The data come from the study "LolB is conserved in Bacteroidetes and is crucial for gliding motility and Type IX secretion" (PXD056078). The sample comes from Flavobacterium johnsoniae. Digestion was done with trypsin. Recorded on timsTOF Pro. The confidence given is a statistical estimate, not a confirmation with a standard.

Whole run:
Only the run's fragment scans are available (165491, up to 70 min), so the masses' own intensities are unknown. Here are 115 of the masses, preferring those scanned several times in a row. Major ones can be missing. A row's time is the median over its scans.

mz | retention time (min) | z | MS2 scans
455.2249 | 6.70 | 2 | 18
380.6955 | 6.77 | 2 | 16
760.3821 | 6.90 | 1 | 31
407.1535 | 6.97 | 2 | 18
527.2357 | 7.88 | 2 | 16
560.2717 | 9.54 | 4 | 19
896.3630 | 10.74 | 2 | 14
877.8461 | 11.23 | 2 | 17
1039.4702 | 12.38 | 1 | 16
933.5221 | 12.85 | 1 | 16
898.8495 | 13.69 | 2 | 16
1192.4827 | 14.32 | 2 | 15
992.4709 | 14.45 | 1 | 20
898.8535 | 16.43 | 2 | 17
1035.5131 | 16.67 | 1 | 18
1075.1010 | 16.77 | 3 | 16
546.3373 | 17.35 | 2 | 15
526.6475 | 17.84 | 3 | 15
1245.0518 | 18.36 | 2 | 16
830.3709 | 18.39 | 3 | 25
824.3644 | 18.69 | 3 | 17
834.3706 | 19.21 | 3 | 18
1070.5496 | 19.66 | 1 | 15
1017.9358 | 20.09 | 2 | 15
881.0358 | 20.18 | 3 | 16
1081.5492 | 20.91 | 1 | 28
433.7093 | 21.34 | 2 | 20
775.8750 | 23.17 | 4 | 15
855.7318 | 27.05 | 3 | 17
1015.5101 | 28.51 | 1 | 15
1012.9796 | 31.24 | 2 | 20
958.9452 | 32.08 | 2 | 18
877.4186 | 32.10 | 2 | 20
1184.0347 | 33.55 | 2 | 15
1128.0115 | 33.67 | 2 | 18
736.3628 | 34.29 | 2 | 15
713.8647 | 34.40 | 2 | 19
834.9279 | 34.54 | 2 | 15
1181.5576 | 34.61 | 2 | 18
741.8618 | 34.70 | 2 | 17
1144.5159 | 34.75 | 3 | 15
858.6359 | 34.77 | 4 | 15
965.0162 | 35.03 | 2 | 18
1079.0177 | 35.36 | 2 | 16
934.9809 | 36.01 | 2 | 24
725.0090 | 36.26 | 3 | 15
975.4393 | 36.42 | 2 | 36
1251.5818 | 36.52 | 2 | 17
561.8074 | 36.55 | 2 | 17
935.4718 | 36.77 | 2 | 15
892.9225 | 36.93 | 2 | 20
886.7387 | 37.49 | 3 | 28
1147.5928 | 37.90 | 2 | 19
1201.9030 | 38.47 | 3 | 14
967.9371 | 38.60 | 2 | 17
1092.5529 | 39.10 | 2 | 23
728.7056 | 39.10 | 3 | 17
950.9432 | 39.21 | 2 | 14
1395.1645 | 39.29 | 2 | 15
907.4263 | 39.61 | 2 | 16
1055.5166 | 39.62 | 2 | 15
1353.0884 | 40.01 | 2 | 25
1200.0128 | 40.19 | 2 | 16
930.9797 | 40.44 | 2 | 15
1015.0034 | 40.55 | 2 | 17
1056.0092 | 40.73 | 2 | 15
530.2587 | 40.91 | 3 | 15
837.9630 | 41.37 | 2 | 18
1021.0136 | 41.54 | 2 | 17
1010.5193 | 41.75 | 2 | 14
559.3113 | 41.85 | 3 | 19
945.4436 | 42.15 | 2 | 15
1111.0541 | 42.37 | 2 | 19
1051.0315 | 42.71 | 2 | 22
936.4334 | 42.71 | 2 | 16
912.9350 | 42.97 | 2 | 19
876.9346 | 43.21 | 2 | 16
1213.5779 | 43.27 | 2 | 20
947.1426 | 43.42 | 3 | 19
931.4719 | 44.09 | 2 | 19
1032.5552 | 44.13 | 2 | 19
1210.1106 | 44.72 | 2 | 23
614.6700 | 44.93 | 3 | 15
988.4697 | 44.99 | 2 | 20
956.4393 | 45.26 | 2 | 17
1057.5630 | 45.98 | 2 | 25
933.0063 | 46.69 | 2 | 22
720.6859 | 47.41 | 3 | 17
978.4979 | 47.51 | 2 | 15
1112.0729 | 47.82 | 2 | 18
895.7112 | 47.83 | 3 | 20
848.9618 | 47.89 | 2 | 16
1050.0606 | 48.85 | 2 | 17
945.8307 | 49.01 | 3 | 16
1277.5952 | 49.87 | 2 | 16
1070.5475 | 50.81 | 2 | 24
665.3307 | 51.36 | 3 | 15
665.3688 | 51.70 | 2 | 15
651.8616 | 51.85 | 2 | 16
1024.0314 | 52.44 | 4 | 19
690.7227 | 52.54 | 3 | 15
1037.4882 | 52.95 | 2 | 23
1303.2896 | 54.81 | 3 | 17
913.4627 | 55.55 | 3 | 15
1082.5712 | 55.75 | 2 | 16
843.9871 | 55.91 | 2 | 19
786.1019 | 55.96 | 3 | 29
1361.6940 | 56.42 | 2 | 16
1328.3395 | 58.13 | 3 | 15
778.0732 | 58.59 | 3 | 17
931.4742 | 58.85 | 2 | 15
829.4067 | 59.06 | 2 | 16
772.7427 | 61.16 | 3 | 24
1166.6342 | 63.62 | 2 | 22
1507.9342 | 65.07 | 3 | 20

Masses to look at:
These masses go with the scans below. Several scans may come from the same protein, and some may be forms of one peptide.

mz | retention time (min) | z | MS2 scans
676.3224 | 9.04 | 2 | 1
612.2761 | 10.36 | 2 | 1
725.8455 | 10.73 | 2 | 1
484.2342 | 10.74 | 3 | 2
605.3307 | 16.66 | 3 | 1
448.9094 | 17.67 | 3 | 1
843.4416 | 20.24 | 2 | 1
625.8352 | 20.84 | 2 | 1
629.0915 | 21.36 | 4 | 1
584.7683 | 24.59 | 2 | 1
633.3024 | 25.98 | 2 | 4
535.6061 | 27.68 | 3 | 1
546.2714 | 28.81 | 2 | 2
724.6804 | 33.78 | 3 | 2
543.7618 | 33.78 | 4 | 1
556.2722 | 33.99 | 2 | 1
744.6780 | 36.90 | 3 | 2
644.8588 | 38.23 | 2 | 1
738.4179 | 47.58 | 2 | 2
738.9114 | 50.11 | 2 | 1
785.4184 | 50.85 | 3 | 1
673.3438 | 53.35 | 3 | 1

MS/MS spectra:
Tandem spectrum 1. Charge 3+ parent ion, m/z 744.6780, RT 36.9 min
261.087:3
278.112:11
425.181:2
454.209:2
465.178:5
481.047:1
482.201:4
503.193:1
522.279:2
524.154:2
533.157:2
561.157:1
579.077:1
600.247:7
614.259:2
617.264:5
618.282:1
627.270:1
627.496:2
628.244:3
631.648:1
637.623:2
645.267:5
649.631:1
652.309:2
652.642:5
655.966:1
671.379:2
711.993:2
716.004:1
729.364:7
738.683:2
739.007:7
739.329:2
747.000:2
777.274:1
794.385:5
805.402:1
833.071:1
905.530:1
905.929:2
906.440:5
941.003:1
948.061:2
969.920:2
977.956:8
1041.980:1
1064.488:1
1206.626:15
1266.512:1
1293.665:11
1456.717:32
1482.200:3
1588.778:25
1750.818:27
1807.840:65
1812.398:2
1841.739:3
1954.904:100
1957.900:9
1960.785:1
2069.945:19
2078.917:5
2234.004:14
Assigned peaks: [(671.379, "y7"), (522.279, "y10^2+"), (1206.626, "y11"), (1293.665, "y12"), (1456.717, "y13"), (794.385, "y14^2+"), (1750.818, "y15"), (1807.840, "y16"), (1954.904, "y17"), (977.956, "y17^2+"), (652.309, "y17^3+"), (278.112, "b2"), (425.181, "b3"), (482.201, "b4"), (645.267, "b5"), (261.087, "b2-17"), (465.178, "b4-17"), (628.244, "b5-17"), (454.209, "a4"), (738.683, "precursor-18^3+"), (739.007, "precursor-17^3+"), (652.642, "y17^3+ M+1")]
Rank 1: YNFGYMYSYSERPGTLAGR
Conf.: very strong
Competing matches: -

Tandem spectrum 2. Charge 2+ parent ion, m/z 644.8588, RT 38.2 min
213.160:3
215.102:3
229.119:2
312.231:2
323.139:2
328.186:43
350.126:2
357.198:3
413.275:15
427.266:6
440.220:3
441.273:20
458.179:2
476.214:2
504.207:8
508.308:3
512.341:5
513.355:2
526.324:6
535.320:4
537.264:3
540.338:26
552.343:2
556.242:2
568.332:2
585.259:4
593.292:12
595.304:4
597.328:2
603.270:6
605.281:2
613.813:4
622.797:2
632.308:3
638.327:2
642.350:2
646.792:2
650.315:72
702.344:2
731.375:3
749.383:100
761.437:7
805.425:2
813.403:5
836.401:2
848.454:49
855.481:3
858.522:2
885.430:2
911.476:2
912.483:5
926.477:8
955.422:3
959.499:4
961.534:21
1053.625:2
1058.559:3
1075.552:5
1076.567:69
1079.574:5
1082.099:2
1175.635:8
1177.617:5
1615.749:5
Assigned peaks: [(593.292, "y5"), (650.315, "y6"), (749.383, "y7"), (848.454, "y8"), (961.534, "y9"), (1076.567, "y10"), (1175.635, "y11"), (213.160, "b2"), (328.186, "b3"), (441.273, "b4"), (540.338, "b5"), (632.308, "y6-18"), (731.375, "y7-18"), (1058.559, "y10-18"), (413.275, "a4"), (512.341, "a5"), (215.102, "internal VD"), (229.119, "internal DL"), (312.231, "internal LVV")]
Rank 1: IVDLVVGPDAYK
Conf.: very strong
Competing matches: -

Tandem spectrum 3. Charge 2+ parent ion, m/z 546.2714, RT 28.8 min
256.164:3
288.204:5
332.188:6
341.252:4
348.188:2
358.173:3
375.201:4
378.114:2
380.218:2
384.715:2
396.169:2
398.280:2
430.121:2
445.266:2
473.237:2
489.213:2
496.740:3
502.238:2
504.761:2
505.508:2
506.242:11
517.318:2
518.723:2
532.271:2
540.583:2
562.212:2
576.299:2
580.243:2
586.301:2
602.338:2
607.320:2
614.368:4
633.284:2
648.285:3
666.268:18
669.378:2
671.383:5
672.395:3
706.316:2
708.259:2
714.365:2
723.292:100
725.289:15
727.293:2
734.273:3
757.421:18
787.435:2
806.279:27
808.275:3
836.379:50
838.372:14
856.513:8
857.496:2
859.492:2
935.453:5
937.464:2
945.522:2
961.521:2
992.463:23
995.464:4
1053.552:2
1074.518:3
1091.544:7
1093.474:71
Assigned peaks: [(375.201, "y3"), (506.242, "y4"), (666.268, "y5"), (723.292, "y6"), (836.379, "y7"), (935.453, "y8"), (992.463, "y9"), (496.740, "y9^2+"), (256.164, "b3"), (586.301, "b6"), (358.173, "y3-17"), (489.213, "y4-17"), (1091.544, "precursor")]
Rank 1: VGVLGC[Carbamidomethyl]MAER
Conf.: very strong
Competing matches: -

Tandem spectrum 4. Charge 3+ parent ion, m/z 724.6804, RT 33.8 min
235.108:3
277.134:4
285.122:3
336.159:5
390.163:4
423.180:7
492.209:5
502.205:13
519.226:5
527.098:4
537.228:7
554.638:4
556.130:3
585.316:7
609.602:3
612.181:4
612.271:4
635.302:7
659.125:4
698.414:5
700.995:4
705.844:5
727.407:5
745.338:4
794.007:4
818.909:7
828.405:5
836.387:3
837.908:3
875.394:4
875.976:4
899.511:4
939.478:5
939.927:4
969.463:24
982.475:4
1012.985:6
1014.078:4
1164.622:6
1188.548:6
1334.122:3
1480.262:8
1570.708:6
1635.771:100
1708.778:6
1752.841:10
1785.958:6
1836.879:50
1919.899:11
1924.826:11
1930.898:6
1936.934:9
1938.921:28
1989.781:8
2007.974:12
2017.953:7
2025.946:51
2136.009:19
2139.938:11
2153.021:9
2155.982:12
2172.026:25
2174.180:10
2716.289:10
Assigned peaks: [(585.316, "y5"), (698.414, "y6"), (1164.622, "y10"), (705.844, "y12^2+"), (1635.771, "y14"), (1836.879, "y16"), (969.463, "y17^2+"), (1012.985, "y18^2+"), (235.108, "b2"), (336.159, "b3"), (423.180, "b4"), (537.228, "b5"), (2025.946, "b18"), (1919.899, "y17-18"), (519.226, "b5-18"), (1570.708, "b14-17"), (2172.026, "precursor"), (390.163, "internal STSN")]
Rank 1: FSTSNPQDMHESILHVMAK
Conf.: very strong
Competing matches: -

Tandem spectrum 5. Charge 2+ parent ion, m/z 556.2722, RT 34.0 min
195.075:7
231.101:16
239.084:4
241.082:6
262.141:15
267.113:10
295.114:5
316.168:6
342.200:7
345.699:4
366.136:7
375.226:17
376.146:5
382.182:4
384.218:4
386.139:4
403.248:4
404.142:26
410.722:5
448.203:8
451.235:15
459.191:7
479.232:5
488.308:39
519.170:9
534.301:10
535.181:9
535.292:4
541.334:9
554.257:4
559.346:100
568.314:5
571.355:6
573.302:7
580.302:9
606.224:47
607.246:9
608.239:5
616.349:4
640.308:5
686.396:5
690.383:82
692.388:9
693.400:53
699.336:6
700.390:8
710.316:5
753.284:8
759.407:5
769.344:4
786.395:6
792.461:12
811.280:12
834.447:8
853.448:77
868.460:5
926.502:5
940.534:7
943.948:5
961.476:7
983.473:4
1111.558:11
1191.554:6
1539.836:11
Assigned peaks: [(262.141, "y2"), (375.226, "y3"), (488.308, "y4"), (559.346, "y5"), (690.383, "y6"), (345.699, "y6^2+"), (853.448, "y7"), (541.334, "y5-18"), (241.082, "b2-18"), (404.142, "b3-18"), (535.181, "b4-18"), (606.224, "b5-18"), (231.101, "a2"), (295.114, "internal YM"), (316.168, "internal MAL"), (342.200, "internal LID"), (479.232, "internal YMAL")]
Rank 1: EEYMALIDK
Conf.: very strong
Competing matches: -

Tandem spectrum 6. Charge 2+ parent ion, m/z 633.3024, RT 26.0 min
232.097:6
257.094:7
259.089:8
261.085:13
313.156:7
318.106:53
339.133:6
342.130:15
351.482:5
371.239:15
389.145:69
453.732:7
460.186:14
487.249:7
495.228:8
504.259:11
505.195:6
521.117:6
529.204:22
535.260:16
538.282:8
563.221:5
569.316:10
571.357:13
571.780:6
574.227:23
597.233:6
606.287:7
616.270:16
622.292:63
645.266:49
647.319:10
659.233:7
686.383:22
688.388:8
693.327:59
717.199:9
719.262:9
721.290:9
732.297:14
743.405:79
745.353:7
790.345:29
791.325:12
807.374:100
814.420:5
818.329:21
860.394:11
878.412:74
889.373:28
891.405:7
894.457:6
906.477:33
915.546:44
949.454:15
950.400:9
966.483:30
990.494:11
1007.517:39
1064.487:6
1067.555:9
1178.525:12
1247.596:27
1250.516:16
Assigned peaks: [(371.239, "y3"), (571.357, "y5"), (686.383, "y6"), (743.405, "y7"), (906.477, "y8"), (453.732, "y8^2+"), (1007.517, "y9"), (504.259, "y9^2+"), (259.089, "b2"), (990.494, "y9-17"), (342.130, "b3-18"), (505.195, "b4-18")]
Rank 1: EETYGDISPVR
Conf.: very strong
Competing matches: -

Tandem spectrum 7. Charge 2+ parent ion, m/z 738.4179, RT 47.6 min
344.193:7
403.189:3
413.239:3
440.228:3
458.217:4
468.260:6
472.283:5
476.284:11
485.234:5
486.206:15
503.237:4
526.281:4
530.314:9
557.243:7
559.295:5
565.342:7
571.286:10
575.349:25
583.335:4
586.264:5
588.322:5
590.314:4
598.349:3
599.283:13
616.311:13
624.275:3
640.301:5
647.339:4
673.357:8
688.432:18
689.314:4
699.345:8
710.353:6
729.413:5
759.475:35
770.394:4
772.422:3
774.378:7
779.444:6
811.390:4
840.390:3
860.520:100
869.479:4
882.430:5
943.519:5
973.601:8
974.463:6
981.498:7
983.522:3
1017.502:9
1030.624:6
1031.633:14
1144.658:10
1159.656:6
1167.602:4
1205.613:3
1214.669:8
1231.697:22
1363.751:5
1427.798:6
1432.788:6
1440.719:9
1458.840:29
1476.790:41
Assigned peaks: [(476.284, "y4"), (575.349, "y5"), (688.432, "y6"), (759.475, "y7"), (860.520, "y8"), (973.601, "y9"), (1030.624, "y10"), (1144.658, "y11"), (1231.697, "y12"), (616.311, "b6"), (1214.669, "y12-17"), (673.357, "y13-17^2+"), (486.206, "b5-17"), (599.283, "b6-17"), (699.345, "b7-18"), (770.394, "b8-18"), (983.522, "b10-17"), (729.413, "precursor-18^2+")]
Rank 1: LMSNGITALVSITR
Conf.: very strong
Competing matches: -

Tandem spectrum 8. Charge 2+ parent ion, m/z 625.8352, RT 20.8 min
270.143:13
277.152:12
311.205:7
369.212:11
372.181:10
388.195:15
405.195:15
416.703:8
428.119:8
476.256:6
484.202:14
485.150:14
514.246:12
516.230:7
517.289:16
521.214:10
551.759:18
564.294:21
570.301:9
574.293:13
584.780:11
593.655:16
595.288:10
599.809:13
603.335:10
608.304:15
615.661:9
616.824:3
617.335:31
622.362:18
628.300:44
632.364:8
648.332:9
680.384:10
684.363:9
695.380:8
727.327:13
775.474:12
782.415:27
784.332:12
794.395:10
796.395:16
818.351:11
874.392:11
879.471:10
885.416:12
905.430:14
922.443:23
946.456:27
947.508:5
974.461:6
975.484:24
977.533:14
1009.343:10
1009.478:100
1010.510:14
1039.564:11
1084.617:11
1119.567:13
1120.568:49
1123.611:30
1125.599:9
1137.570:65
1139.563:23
Assigned peaks: [(405.195, "y3"), (794.395, "y6"), (922.443, "y7"), (1009.478, "y8"), (1137.570, "y9"), (516.230, "y4-18"), (1119.567, "y9-18"), (311.205, "b3-18"), (616.824, "precursor-18^2+")]
Rank 1: LKSQFLEEEK
Conf.: strong
Competing matches: -

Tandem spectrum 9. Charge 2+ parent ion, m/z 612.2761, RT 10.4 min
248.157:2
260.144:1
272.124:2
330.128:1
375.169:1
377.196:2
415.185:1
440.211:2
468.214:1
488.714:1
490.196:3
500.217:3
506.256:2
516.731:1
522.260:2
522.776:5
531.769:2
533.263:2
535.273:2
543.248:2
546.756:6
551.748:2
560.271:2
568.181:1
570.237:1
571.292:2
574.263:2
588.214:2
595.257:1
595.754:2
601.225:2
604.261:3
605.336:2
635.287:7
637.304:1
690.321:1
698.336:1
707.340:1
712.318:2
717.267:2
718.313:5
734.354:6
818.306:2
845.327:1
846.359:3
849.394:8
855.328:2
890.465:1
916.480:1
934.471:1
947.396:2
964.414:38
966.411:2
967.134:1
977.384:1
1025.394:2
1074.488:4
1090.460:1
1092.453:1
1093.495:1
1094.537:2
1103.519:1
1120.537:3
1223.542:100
Assigned peaks: [(248.157, "y2"), (377.196, "y3"), (635.287, "y5"), (734.354, "y6"), (849.394, "y7"), (964.414, "y8"), (546.756, "y9^2+"), (260.144, "b2"), (375.169, "b3"), (490.196, "b4"), (718.313, "b6"), (947.396, "y8-17"), (1074.488, "y9-18"), (1223.542, "precursor"), (330.128, "internal DDV")]
Rank 1: MKDDVEEETK
Conf.: very strong
Competing matches: -

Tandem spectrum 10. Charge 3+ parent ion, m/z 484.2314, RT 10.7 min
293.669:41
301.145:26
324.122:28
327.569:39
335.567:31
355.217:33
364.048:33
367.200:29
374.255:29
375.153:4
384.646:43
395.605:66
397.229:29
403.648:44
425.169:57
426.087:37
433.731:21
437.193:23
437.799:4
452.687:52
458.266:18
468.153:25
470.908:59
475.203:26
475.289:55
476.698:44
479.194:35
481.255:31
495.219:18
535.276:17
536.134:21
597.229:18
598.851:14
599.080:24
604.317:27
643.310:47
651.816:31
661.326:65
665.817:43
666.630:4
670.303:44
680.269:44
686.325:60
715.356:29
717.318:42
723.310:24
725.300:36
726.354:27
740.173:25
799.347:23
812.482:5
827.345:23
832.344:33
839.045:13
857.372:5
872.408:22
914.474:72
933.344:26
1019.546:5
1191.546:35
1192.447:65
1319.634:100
Assigned peaks: [(374.255, "y3"), (367.200, "y6^2+"), (481.255, "y8^2+"), (1191.546, "y10"), (1319.634, "y11"), (458.266, "y4-17"), (293.669, "y5-18^2+"), (651.816, "y11-17^2+")]
Rank 1: MKDDVEEETKAR
Conf.: strong
Competing matches: -

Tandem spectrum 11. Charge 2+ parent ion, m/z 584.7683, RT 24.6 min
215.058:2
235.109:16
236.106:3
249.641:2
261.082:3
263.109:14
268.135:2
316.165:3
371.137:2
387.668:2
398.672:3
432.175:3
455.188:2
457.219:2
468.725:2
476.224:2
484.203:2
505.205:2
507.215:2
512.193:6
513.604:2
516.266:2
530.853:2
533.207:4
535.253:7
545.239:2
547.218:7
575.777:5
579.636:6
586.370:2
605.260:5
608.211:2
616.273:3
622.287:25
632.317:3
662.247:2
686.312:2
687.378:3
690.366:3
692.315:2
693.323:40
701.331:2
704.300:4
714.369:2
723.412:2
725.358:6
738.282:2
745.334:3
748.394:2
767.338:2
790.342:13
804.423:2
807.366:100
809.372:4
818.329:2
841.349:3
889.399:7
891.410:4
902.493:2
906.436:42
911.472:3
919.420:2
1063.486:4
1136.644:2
Assigned peaks: [(535.253, "y4"), (622.287, "y5"), (693.323, "y6"), (807.366, "y7"), (906.436, "y8"), (605.260, "y5-17"), (790.342, "y7-17"), (889.399, "y8-17"), (616.273, "b6-18"), (235.109, "a2")]
Rank 1: DFVNASEMQK
Conf.: very strong
Competing matches: -

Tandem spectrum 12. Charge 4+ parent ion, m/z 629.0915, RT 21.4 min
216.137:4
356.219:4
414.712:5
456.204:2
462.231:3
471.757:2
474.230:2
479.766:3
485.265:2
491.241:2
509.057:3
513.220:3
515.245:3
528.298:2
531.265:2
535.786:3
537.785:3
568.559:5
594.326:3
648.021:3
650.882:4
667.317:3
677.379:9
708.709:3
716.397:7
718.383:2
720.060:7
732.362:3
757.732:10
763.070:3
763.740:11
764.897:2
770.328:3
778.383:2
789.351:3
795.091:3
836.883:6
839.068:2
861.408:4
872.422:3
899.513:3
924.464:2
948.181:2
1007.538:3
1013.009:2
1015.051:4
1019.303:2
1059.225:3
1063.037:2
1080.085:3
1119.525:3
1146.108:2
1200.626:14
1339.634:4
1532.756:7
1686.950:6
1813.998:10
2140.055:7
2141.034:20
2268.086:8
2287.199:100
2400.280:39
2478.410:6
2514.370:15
Assigned peaks: [(716.397, "y6"), (479.766, "y8^2+"), (1813.998, "y16"), (648.021, "y17^3+"), (1015.051, "y18^2+"), (720.060, "y19^3+"), (2287.199, "y20"), (763.070, "y20^3+"), (2400.280, "y21"), (1200.626, "y21^2+"), (356.219, "b3"), (485.265, "b4"), (535.786, "y9-17^2+"), (216.137, "internal SK")]
Rank 1: IIEESKQGESLVLENKPENTKK
Conf.: strong
Competing matches: -

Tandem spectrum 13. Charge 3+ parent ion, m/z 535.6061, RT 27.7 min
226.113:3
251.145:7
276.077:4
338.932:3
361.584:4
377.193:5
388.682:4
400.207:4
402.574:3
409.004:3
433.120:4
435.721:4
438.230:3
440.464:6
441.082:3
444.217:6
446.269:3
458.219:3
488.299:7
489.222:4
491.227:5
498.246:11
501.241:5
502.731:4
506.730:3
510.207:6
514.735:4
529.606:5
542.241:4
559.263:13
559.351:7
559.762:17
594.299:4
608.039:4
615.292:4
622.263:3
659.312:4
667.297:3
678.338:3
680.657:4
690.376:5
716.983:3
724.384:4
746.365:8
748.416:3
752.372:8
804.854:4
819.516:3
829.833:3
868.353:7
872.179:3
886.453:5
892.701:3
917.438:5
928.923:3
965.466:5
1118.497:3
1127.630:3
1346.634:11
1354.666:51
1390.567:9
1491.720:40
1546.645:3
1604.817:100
Against scan 5, the neutral mass is about 493.27 Da heavier. Recurring here: that scan's y4, y5 and y6.
Assigned peaks: [(488.299, "y4"), (559.351, "y5"), (690.376, "y6"), (1354.666, "y11"), (1491.720, "y12"), (746.365, "y12^2+"), (752.372, "b6"), (458.219, "b7^2+"), (559.263, "b9^2+"), (965.466, "y8-17"), (514.735, "b8-18^2+"), (529.606, "precursor-18^3+"), (1604.817, "precursor"), (559.762, "b9^2+ M+1")]
Rank 1: LHSREEYMALIDK
Conf.: very strong
Competing matches: -

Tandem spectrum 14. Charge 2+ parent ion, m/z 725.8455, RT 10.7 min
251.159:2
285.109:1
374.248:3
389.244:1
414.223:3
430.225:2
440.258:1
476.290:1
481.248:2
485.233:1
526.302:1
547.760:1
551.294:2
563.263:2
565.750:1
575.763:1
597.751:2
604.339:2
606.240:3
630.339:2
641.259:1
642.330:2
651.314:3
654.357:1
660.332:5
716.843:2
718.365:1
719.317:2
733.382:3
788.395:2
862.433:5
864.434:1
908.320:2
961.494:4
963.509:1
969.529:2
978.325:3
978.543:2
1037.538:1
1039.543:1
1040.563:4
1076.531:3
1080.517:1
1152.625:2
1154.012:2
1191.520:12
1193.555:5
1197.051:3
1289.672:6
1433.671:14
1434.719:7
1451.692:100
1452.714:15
Against scan 9, this peptide measures about 227.14 Da heavier. Moved by the same mass, divided by the ion's charge: that scan's y3 to 604.339 (y5 here), y5 to 862.433 (y7 here), y6 to 961.494 (y8 here), y7 to 1076.531 (y9 here), y9^2+ to 660.332 (y11^2+ here).
Assigned peaks: [(374.248, "y3"), (604.339, "y5"), (733.382, "y6"), (862.433, "y7"), (961.494, "y8"), (481.248, "y8^2+"), (1076.531, "y9"), (660.332, "y11^2+"), (651.314, "y11-18^2+"), (716.843, "precursor-18^2+")]
Rank 1: MKDDVEEETKAR
Conf.: strong
Competing matches: -

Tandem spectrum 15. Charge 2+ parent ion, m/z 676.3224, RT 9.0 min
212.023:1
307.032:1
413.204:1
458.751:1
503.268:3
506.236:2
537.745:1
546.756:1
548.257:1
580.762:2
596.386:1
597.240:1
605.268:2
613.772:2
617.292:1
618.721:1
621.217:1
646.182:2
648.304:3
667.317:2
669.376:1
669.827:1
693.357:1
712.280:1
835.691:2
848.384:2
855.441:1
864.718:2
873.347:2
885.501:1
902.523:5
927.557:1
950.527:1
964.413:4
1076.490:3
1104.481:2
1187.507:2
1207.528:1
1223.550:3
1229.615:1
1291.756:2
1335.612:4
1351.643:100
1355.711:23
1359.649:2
Against scan 9, this peptide measures about 128.09 Da heavier. Recurring here: scan 9's y8 and y9^2+. Moved by the same mass: that scan's b3 to 503.268 (b4 here).
Assigned peaks: [(506.236, "y4"), (964.413, "y8"), (546.756, "y9^2+"), (1223.550, "y10"), (503.268, "b4"), (1104.481, "b9"), (537.745, "y9-18^2+"), (1187.507, "b10-18"), (1076.490, "a9"), (667.317, "precursor-18^2+"), (1351.643, "precursor")]
Rank 1: KMKDDVEEETK
Conf.: strong
Competing matches: -

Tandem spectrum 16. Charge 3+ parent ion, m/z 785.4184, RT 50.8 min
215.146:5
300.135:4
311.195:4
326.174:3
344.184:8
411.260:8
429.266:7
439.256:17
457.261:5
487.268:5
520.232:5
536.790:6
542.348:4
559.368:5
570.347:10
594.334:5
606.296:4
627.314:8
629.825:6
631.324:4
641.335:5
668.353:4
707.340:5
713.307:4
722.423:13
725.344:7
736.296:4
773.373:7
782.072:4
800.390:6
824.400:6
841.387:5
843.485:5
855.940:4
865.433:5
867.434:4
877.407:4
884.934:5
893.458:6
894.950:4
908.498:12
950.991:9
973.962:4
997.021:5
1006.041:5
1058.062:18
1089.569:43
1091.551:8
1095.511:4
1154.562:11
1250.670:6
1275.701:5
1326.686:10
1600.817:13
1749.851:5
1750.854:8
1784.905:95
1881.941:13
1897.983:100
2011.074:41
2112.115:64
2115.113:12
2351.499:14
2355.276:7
Assigned peaks: [(722.423, "y7"), (908.498, "y8"), (1784.905, "y16"), (1897.983, "y17"), (2011.074, "y18"), (1006.041, "y18^2+"), (2112.115, "y19"), (344.184, "b3"), (457.261, "b4"), (570.347, "b5"), (855.940, "y15-17^2+"), (997.021, "y18-18^2+"), (326.174, "b3-18"), (439.256, "b4-18")]
Rank 1: EITLLGQNVDSYLWYGGGLKK
Conf.: strong
Competing matches: -

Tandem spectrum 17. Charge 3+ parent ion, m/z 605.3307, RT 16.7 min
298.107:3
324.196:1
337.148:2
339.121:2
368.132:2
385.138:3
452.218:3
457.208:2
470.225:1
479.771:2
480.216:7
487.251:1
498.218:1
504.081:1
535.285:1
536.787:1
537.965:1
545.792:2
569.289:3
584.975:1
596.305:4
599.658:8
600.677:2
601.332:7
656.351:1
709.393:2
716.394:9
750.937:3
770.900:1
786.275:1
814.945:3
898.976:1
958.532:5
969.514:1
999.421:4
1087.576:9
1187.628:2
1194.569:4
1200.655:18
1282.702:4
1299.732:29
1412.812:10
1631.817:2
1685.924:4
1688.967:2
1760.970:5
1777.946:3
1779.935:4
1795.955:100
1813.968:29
Assigned peaks: [(716.394, "y6"), (958.532, "y8"), (479.771, "y8^2+"), (1087.576, "y9"), (1200.655, "y10"), (1299.732, "y11"), (1412.812, "y12"), (814.945, "y14^2+"), (1685.924, "y15"), (601.332, "y5-18"), (535.285, "y9-18^2+"), (1282.702, "y11-17"), (298.107, "b3-17"), (385.138, "b4-17"), (498.218, "b5-17"), (596.305, "b6-18"), (709.393, "b7-18"), (599.658, "precursor-17^3+"), (1813.968, "precursor")]
Rank 1: QGESLVLENKPENTKK
Conf.: very strong
Competing matches: -

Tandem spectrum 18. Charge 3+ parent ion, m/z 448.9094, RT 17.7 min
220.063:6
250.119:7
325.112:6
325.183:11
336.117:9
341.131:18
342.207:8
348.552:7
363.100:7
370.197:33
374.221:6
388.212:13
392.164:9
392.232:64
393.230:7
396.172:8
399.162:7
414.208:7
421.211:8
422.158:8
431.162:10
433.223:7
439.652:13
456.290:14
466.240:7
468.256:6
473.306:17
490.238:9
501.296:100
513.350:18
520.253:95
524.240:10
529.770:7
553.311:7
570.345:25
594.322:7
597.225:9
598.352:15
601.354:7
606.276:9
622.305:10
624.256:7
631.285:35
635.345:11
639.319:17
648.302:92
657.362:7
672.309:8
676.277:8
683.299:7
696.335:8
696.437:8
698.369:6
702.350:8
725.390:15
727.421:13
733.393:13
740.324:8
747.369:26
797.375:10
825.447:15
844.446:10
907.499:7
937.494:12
Assigned peaks: [(433.223, "y4"), (520.253, "y5"), (648.302, "y6"), (747.369, "y7"), (844.446, "y8"), (388.212, "b3"), (501.296, "b4"), (598.352, "b5"), (631.285, "y6-17"), (414.208, "y8-17^2+"), (370.197, "b3-18")]
Rank 1: HIHLPVQSGSNR
Conf.: very strong
Competing matches: -

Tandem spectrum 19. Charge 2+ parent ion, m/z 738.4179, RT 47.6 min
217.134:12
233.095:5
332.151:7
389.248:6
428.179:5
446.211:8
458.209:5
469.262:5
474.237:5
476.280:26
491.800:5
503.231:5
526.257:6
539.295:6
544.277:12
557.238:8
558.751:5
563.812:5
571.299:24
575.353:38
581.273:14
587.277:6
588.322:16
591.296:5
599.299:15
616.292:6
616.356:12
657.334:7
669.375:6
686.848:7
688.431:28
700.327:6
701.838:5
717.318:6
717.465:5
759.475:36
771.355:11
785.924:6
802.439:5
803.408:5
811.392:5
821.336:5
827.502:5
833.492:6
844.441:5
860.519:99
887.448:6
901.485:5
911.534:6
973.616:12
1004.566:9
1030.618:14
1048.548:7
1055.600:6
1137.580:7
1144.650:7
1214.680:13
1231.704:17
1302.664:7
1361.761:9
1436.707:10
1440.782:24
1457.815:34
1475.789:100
Same precursor as scan 7 and at about the same time. Shared peaks include that scan's y5, y6, y7, y8, y9, y10, y11 and y12.
Assigned peaks: [(389.248, "y3"), (476.280, "y4"), (575.353, "y5"), (688.431, "y6"), (759.475, "y7"), (860.519, "y8"), (973.616, "y9"), (1030.618, "y10"), (1144.650, "y11"), (1231.704, "y12"), (616.356, "y12^2+"), (446.211, "b4"), (503.231, "b5"), (901.485, "b9"), (1214.680, "y12-17"), (700.327, "b7-17"), (217.134, "a2")]
Rank 1: LMSNGITALVSITR
Conf.: very strong
Competing matches: -

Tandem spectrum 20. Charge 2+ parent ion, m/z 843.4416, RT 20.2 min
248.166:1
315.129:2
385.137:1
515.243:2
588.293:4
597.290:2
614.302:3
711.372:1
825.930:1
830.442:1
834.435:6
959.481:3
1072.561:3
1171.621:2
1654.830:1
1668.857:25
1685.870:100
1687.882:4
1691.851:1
Compared with scan 17, this peptide measures about 128.10 Da lighter. Moved by the same mass: scan 17's y6 to 588.293 (y5 here), y8 to 830.442 (y7 here), y9 to 959.481 (y8 here), y10 to 1072.561 (y9 here), y11 to 1171.621 (y10 here).
Assigned peaks: [(588.293, "y5"), (830.442, "y7"), (959.481, "y8"), (1072.561, "y9"), (1171.621, "y10"), (315.129, "b3"), (515.243, "b5"), (385.137, "b4-17"), (597.290, "b6-17"), (834.435, "precursor-18^2+"), (1685.870, "precursor")]
Rank 1: QGESLVLENKPENTK
Conf.: strong
Competing matches: -

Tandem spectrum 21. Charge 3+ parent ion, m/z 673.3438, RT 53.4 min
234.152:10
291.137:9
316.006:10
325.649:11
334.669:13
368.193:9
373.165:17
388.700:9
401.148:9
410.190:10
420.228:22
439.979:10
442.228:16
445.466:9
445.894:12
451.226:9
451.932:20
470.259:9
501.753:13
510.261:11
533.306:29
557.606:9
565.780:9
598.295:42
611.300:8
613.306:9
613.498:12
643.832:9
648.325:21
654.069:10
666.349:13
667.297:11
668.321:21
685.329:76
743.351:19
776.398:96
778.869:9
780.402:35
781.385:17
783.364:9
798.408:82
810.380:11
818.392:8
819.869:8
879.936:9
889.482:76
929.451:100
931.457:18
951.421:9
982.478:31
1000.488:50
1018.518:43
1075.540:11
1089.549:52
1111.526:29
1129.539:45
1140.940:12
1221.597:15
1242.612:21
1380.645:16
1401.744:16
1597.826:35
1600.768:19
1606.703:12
Assigned peaks: [(420.228, "y3"), (533.306, "y4"), (648.325, "y5"), (776.398, "y6"), (388.700, "y6^2+"), (889.482, "y7"), (1018.518, "y8"), (1089.549, "y9"), (598.295, "b5"), (685.329, "b6"), (798.408, "b7"), (929.451, "b8"), (1000.488, "b9"), (1129.539, "b10"), (1242.612, "b11"), (743.351, "b13^2+"), (291.137, "b5-17^2+"), (780.402, "b7-18"), (781.385, "b7-17"), (982.478, "b9-18"), (1111.526, "b10-18"), (613.306, "b11-17^2+"), (442.228, "internal AEIQ"), (470.259, "internal IQDL")]
Rank 1: SREPQSIMAEIQDLWSK
Conf.: very strong
Competing matches: -

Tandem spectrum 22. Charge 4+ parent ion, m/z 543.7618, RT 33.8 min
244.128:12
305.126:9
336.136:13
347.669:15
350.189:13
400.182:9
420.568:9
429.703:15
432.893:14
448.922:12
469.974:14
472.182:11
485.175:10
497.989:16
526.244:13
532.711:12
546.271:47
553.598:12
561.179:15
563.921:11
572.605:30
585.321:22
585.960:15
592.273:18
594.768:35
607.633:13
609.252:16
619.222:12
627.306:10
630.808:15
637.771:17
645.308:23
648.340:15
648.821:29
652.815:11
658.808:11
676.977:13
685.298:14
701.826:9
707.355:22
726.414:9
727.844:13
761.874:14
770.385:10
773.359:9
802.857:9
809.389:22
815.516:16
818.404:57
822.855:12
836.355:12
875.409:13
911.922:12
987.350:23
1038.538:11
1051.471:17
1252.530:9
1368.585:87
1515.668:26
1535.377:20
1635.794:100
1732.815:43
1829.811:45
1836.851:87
The same neutral mass as scan 4, at another charge and at about the same time. Recurring here: scan 4's y5, y14 and y16.
Assigned peaks: [(585.321, "y5"), (648.340, "y11^2+"), (1635.794, "y14"), (818.404, "y14^2+"), (875.409, "y15^2+"), (1836.851, "y16"), (637.771, "b11^2+"), (809.389, "y14-18^2+"), (1732.815, "y15-17"), (400.182, "internal TSNP")]
Rank 1: FSTSNPQDMHESILHVMAK
Conf.: strong
Competing matches: -

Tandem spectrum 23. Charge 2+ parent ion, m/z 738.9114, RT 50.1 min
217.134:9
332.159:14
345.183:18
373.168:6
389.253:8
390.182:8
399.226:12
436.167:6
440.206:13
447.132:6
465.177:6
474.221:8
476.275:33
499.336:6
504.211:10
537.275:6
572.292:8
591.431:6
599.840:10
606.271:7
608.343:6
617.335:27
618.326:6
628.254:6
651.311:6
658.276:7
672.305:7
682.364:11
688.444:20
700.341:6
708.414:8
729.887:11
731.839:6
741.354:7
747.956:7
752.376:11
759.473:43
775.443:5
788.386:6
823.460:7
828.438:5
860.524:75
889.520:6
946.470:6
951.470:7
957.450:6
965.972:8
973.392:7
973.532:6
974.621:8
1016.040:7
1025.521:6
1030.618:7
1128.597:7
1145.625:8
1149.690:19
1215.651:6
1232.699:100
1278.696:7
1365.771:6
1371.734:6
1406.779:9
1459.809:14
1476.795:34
Against scan 7, the neutral mass is about 0.99 Da heavier. Shared peaks include scan 7's y4, y6, y7, y8 and y10. Shifted by that mass: that scan's y12 to 1232.699.
Assigned peaks: [(389.253, "y3"), (476.275, "y4"), (688.444, "y6"), (759.473, "y7"), (860.524, "y8"), (1030.618, "y10"), (1232.699, "y12"), (682.364, "y13^2+"), (332.159, "b3"), (504.211, "b5"), (1215.651, "y12-17"), (608.343, "y12-17^2+"), (700.341, "b7-18"), (217.134, "a2")]
Rank 1: LMSN[Deamidated]GITALVSITR
Conf.: very strong
Competing matches: -

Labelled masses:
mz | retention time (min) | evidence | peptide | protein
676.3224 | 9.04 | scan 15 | KMKDDVEEETK | miaB
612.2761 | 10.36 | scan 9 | MKDDVEEETK | miaB
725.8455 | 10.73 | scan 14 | MKDDVEEETKAR | miaB
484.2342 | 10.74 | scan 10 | MKDDVEEETKAR | miaB
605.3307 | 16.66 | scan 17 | QGESLVLENKPENTKK | miaB
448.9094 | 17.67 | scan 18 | HIHLPVQSGSNR | miaB
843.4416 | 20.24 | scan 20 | QGESLVLENKPENTK | miaB
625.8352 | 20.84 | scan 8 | LKSQFLEEEK | miaB
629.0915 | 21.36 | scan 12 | IIEESKQGESLVLENKPENTKK | miaB
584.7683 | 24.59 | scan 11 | DFVNASEMQK | miaB
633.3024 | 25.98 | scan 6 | EETYGDISPVR | miaB
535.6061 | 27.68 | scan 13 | LHSREEYMALIDK | miaB
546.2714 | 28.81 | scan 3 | VGVLGC[Carbamidomethyl]MAER | miaB
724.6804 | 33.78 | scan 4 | FSTSNPQDMHESILHVMAK | miaB
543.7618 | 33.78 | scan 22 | FSTSNPQDMHESILHVMAK | miaB
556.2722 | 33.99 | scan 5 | EEYMALIDK | miaB
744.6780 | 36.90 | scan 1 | YNFGYMYSYSERPGTLAGR | miaB
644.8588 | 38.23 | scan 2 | IVDLVVGPDAYK | miaB
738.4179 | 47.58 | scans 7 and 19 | LMSNGITALVSITR | miaB
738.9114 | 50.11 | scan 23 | LMSN[Deamidated]GITALVSITR | miaB
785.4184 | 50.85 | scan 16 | EITLLGQNVDSYLWYGGGLKK | miaB
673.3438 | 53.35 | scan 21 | SREPQSIMAEIQDLWSK | miaB

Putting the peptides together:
- Scans 1, 2, 3, 4, 5, 6, 7, 8, 9, 10, 11, 12, 13, 14, 15, 16, 17, 18, 19, 20, 21, 22 and 23: 19 peptides of tRNA-2-methylthio-N(6)-dimethylallyladenosine synthase (miaB, A5FIU2). These scans cover residues 4-25, 98-129, 152-176, 196-212, 216-246, 270-288, 295-306, 314-326 and 364-395 of its 481 residues.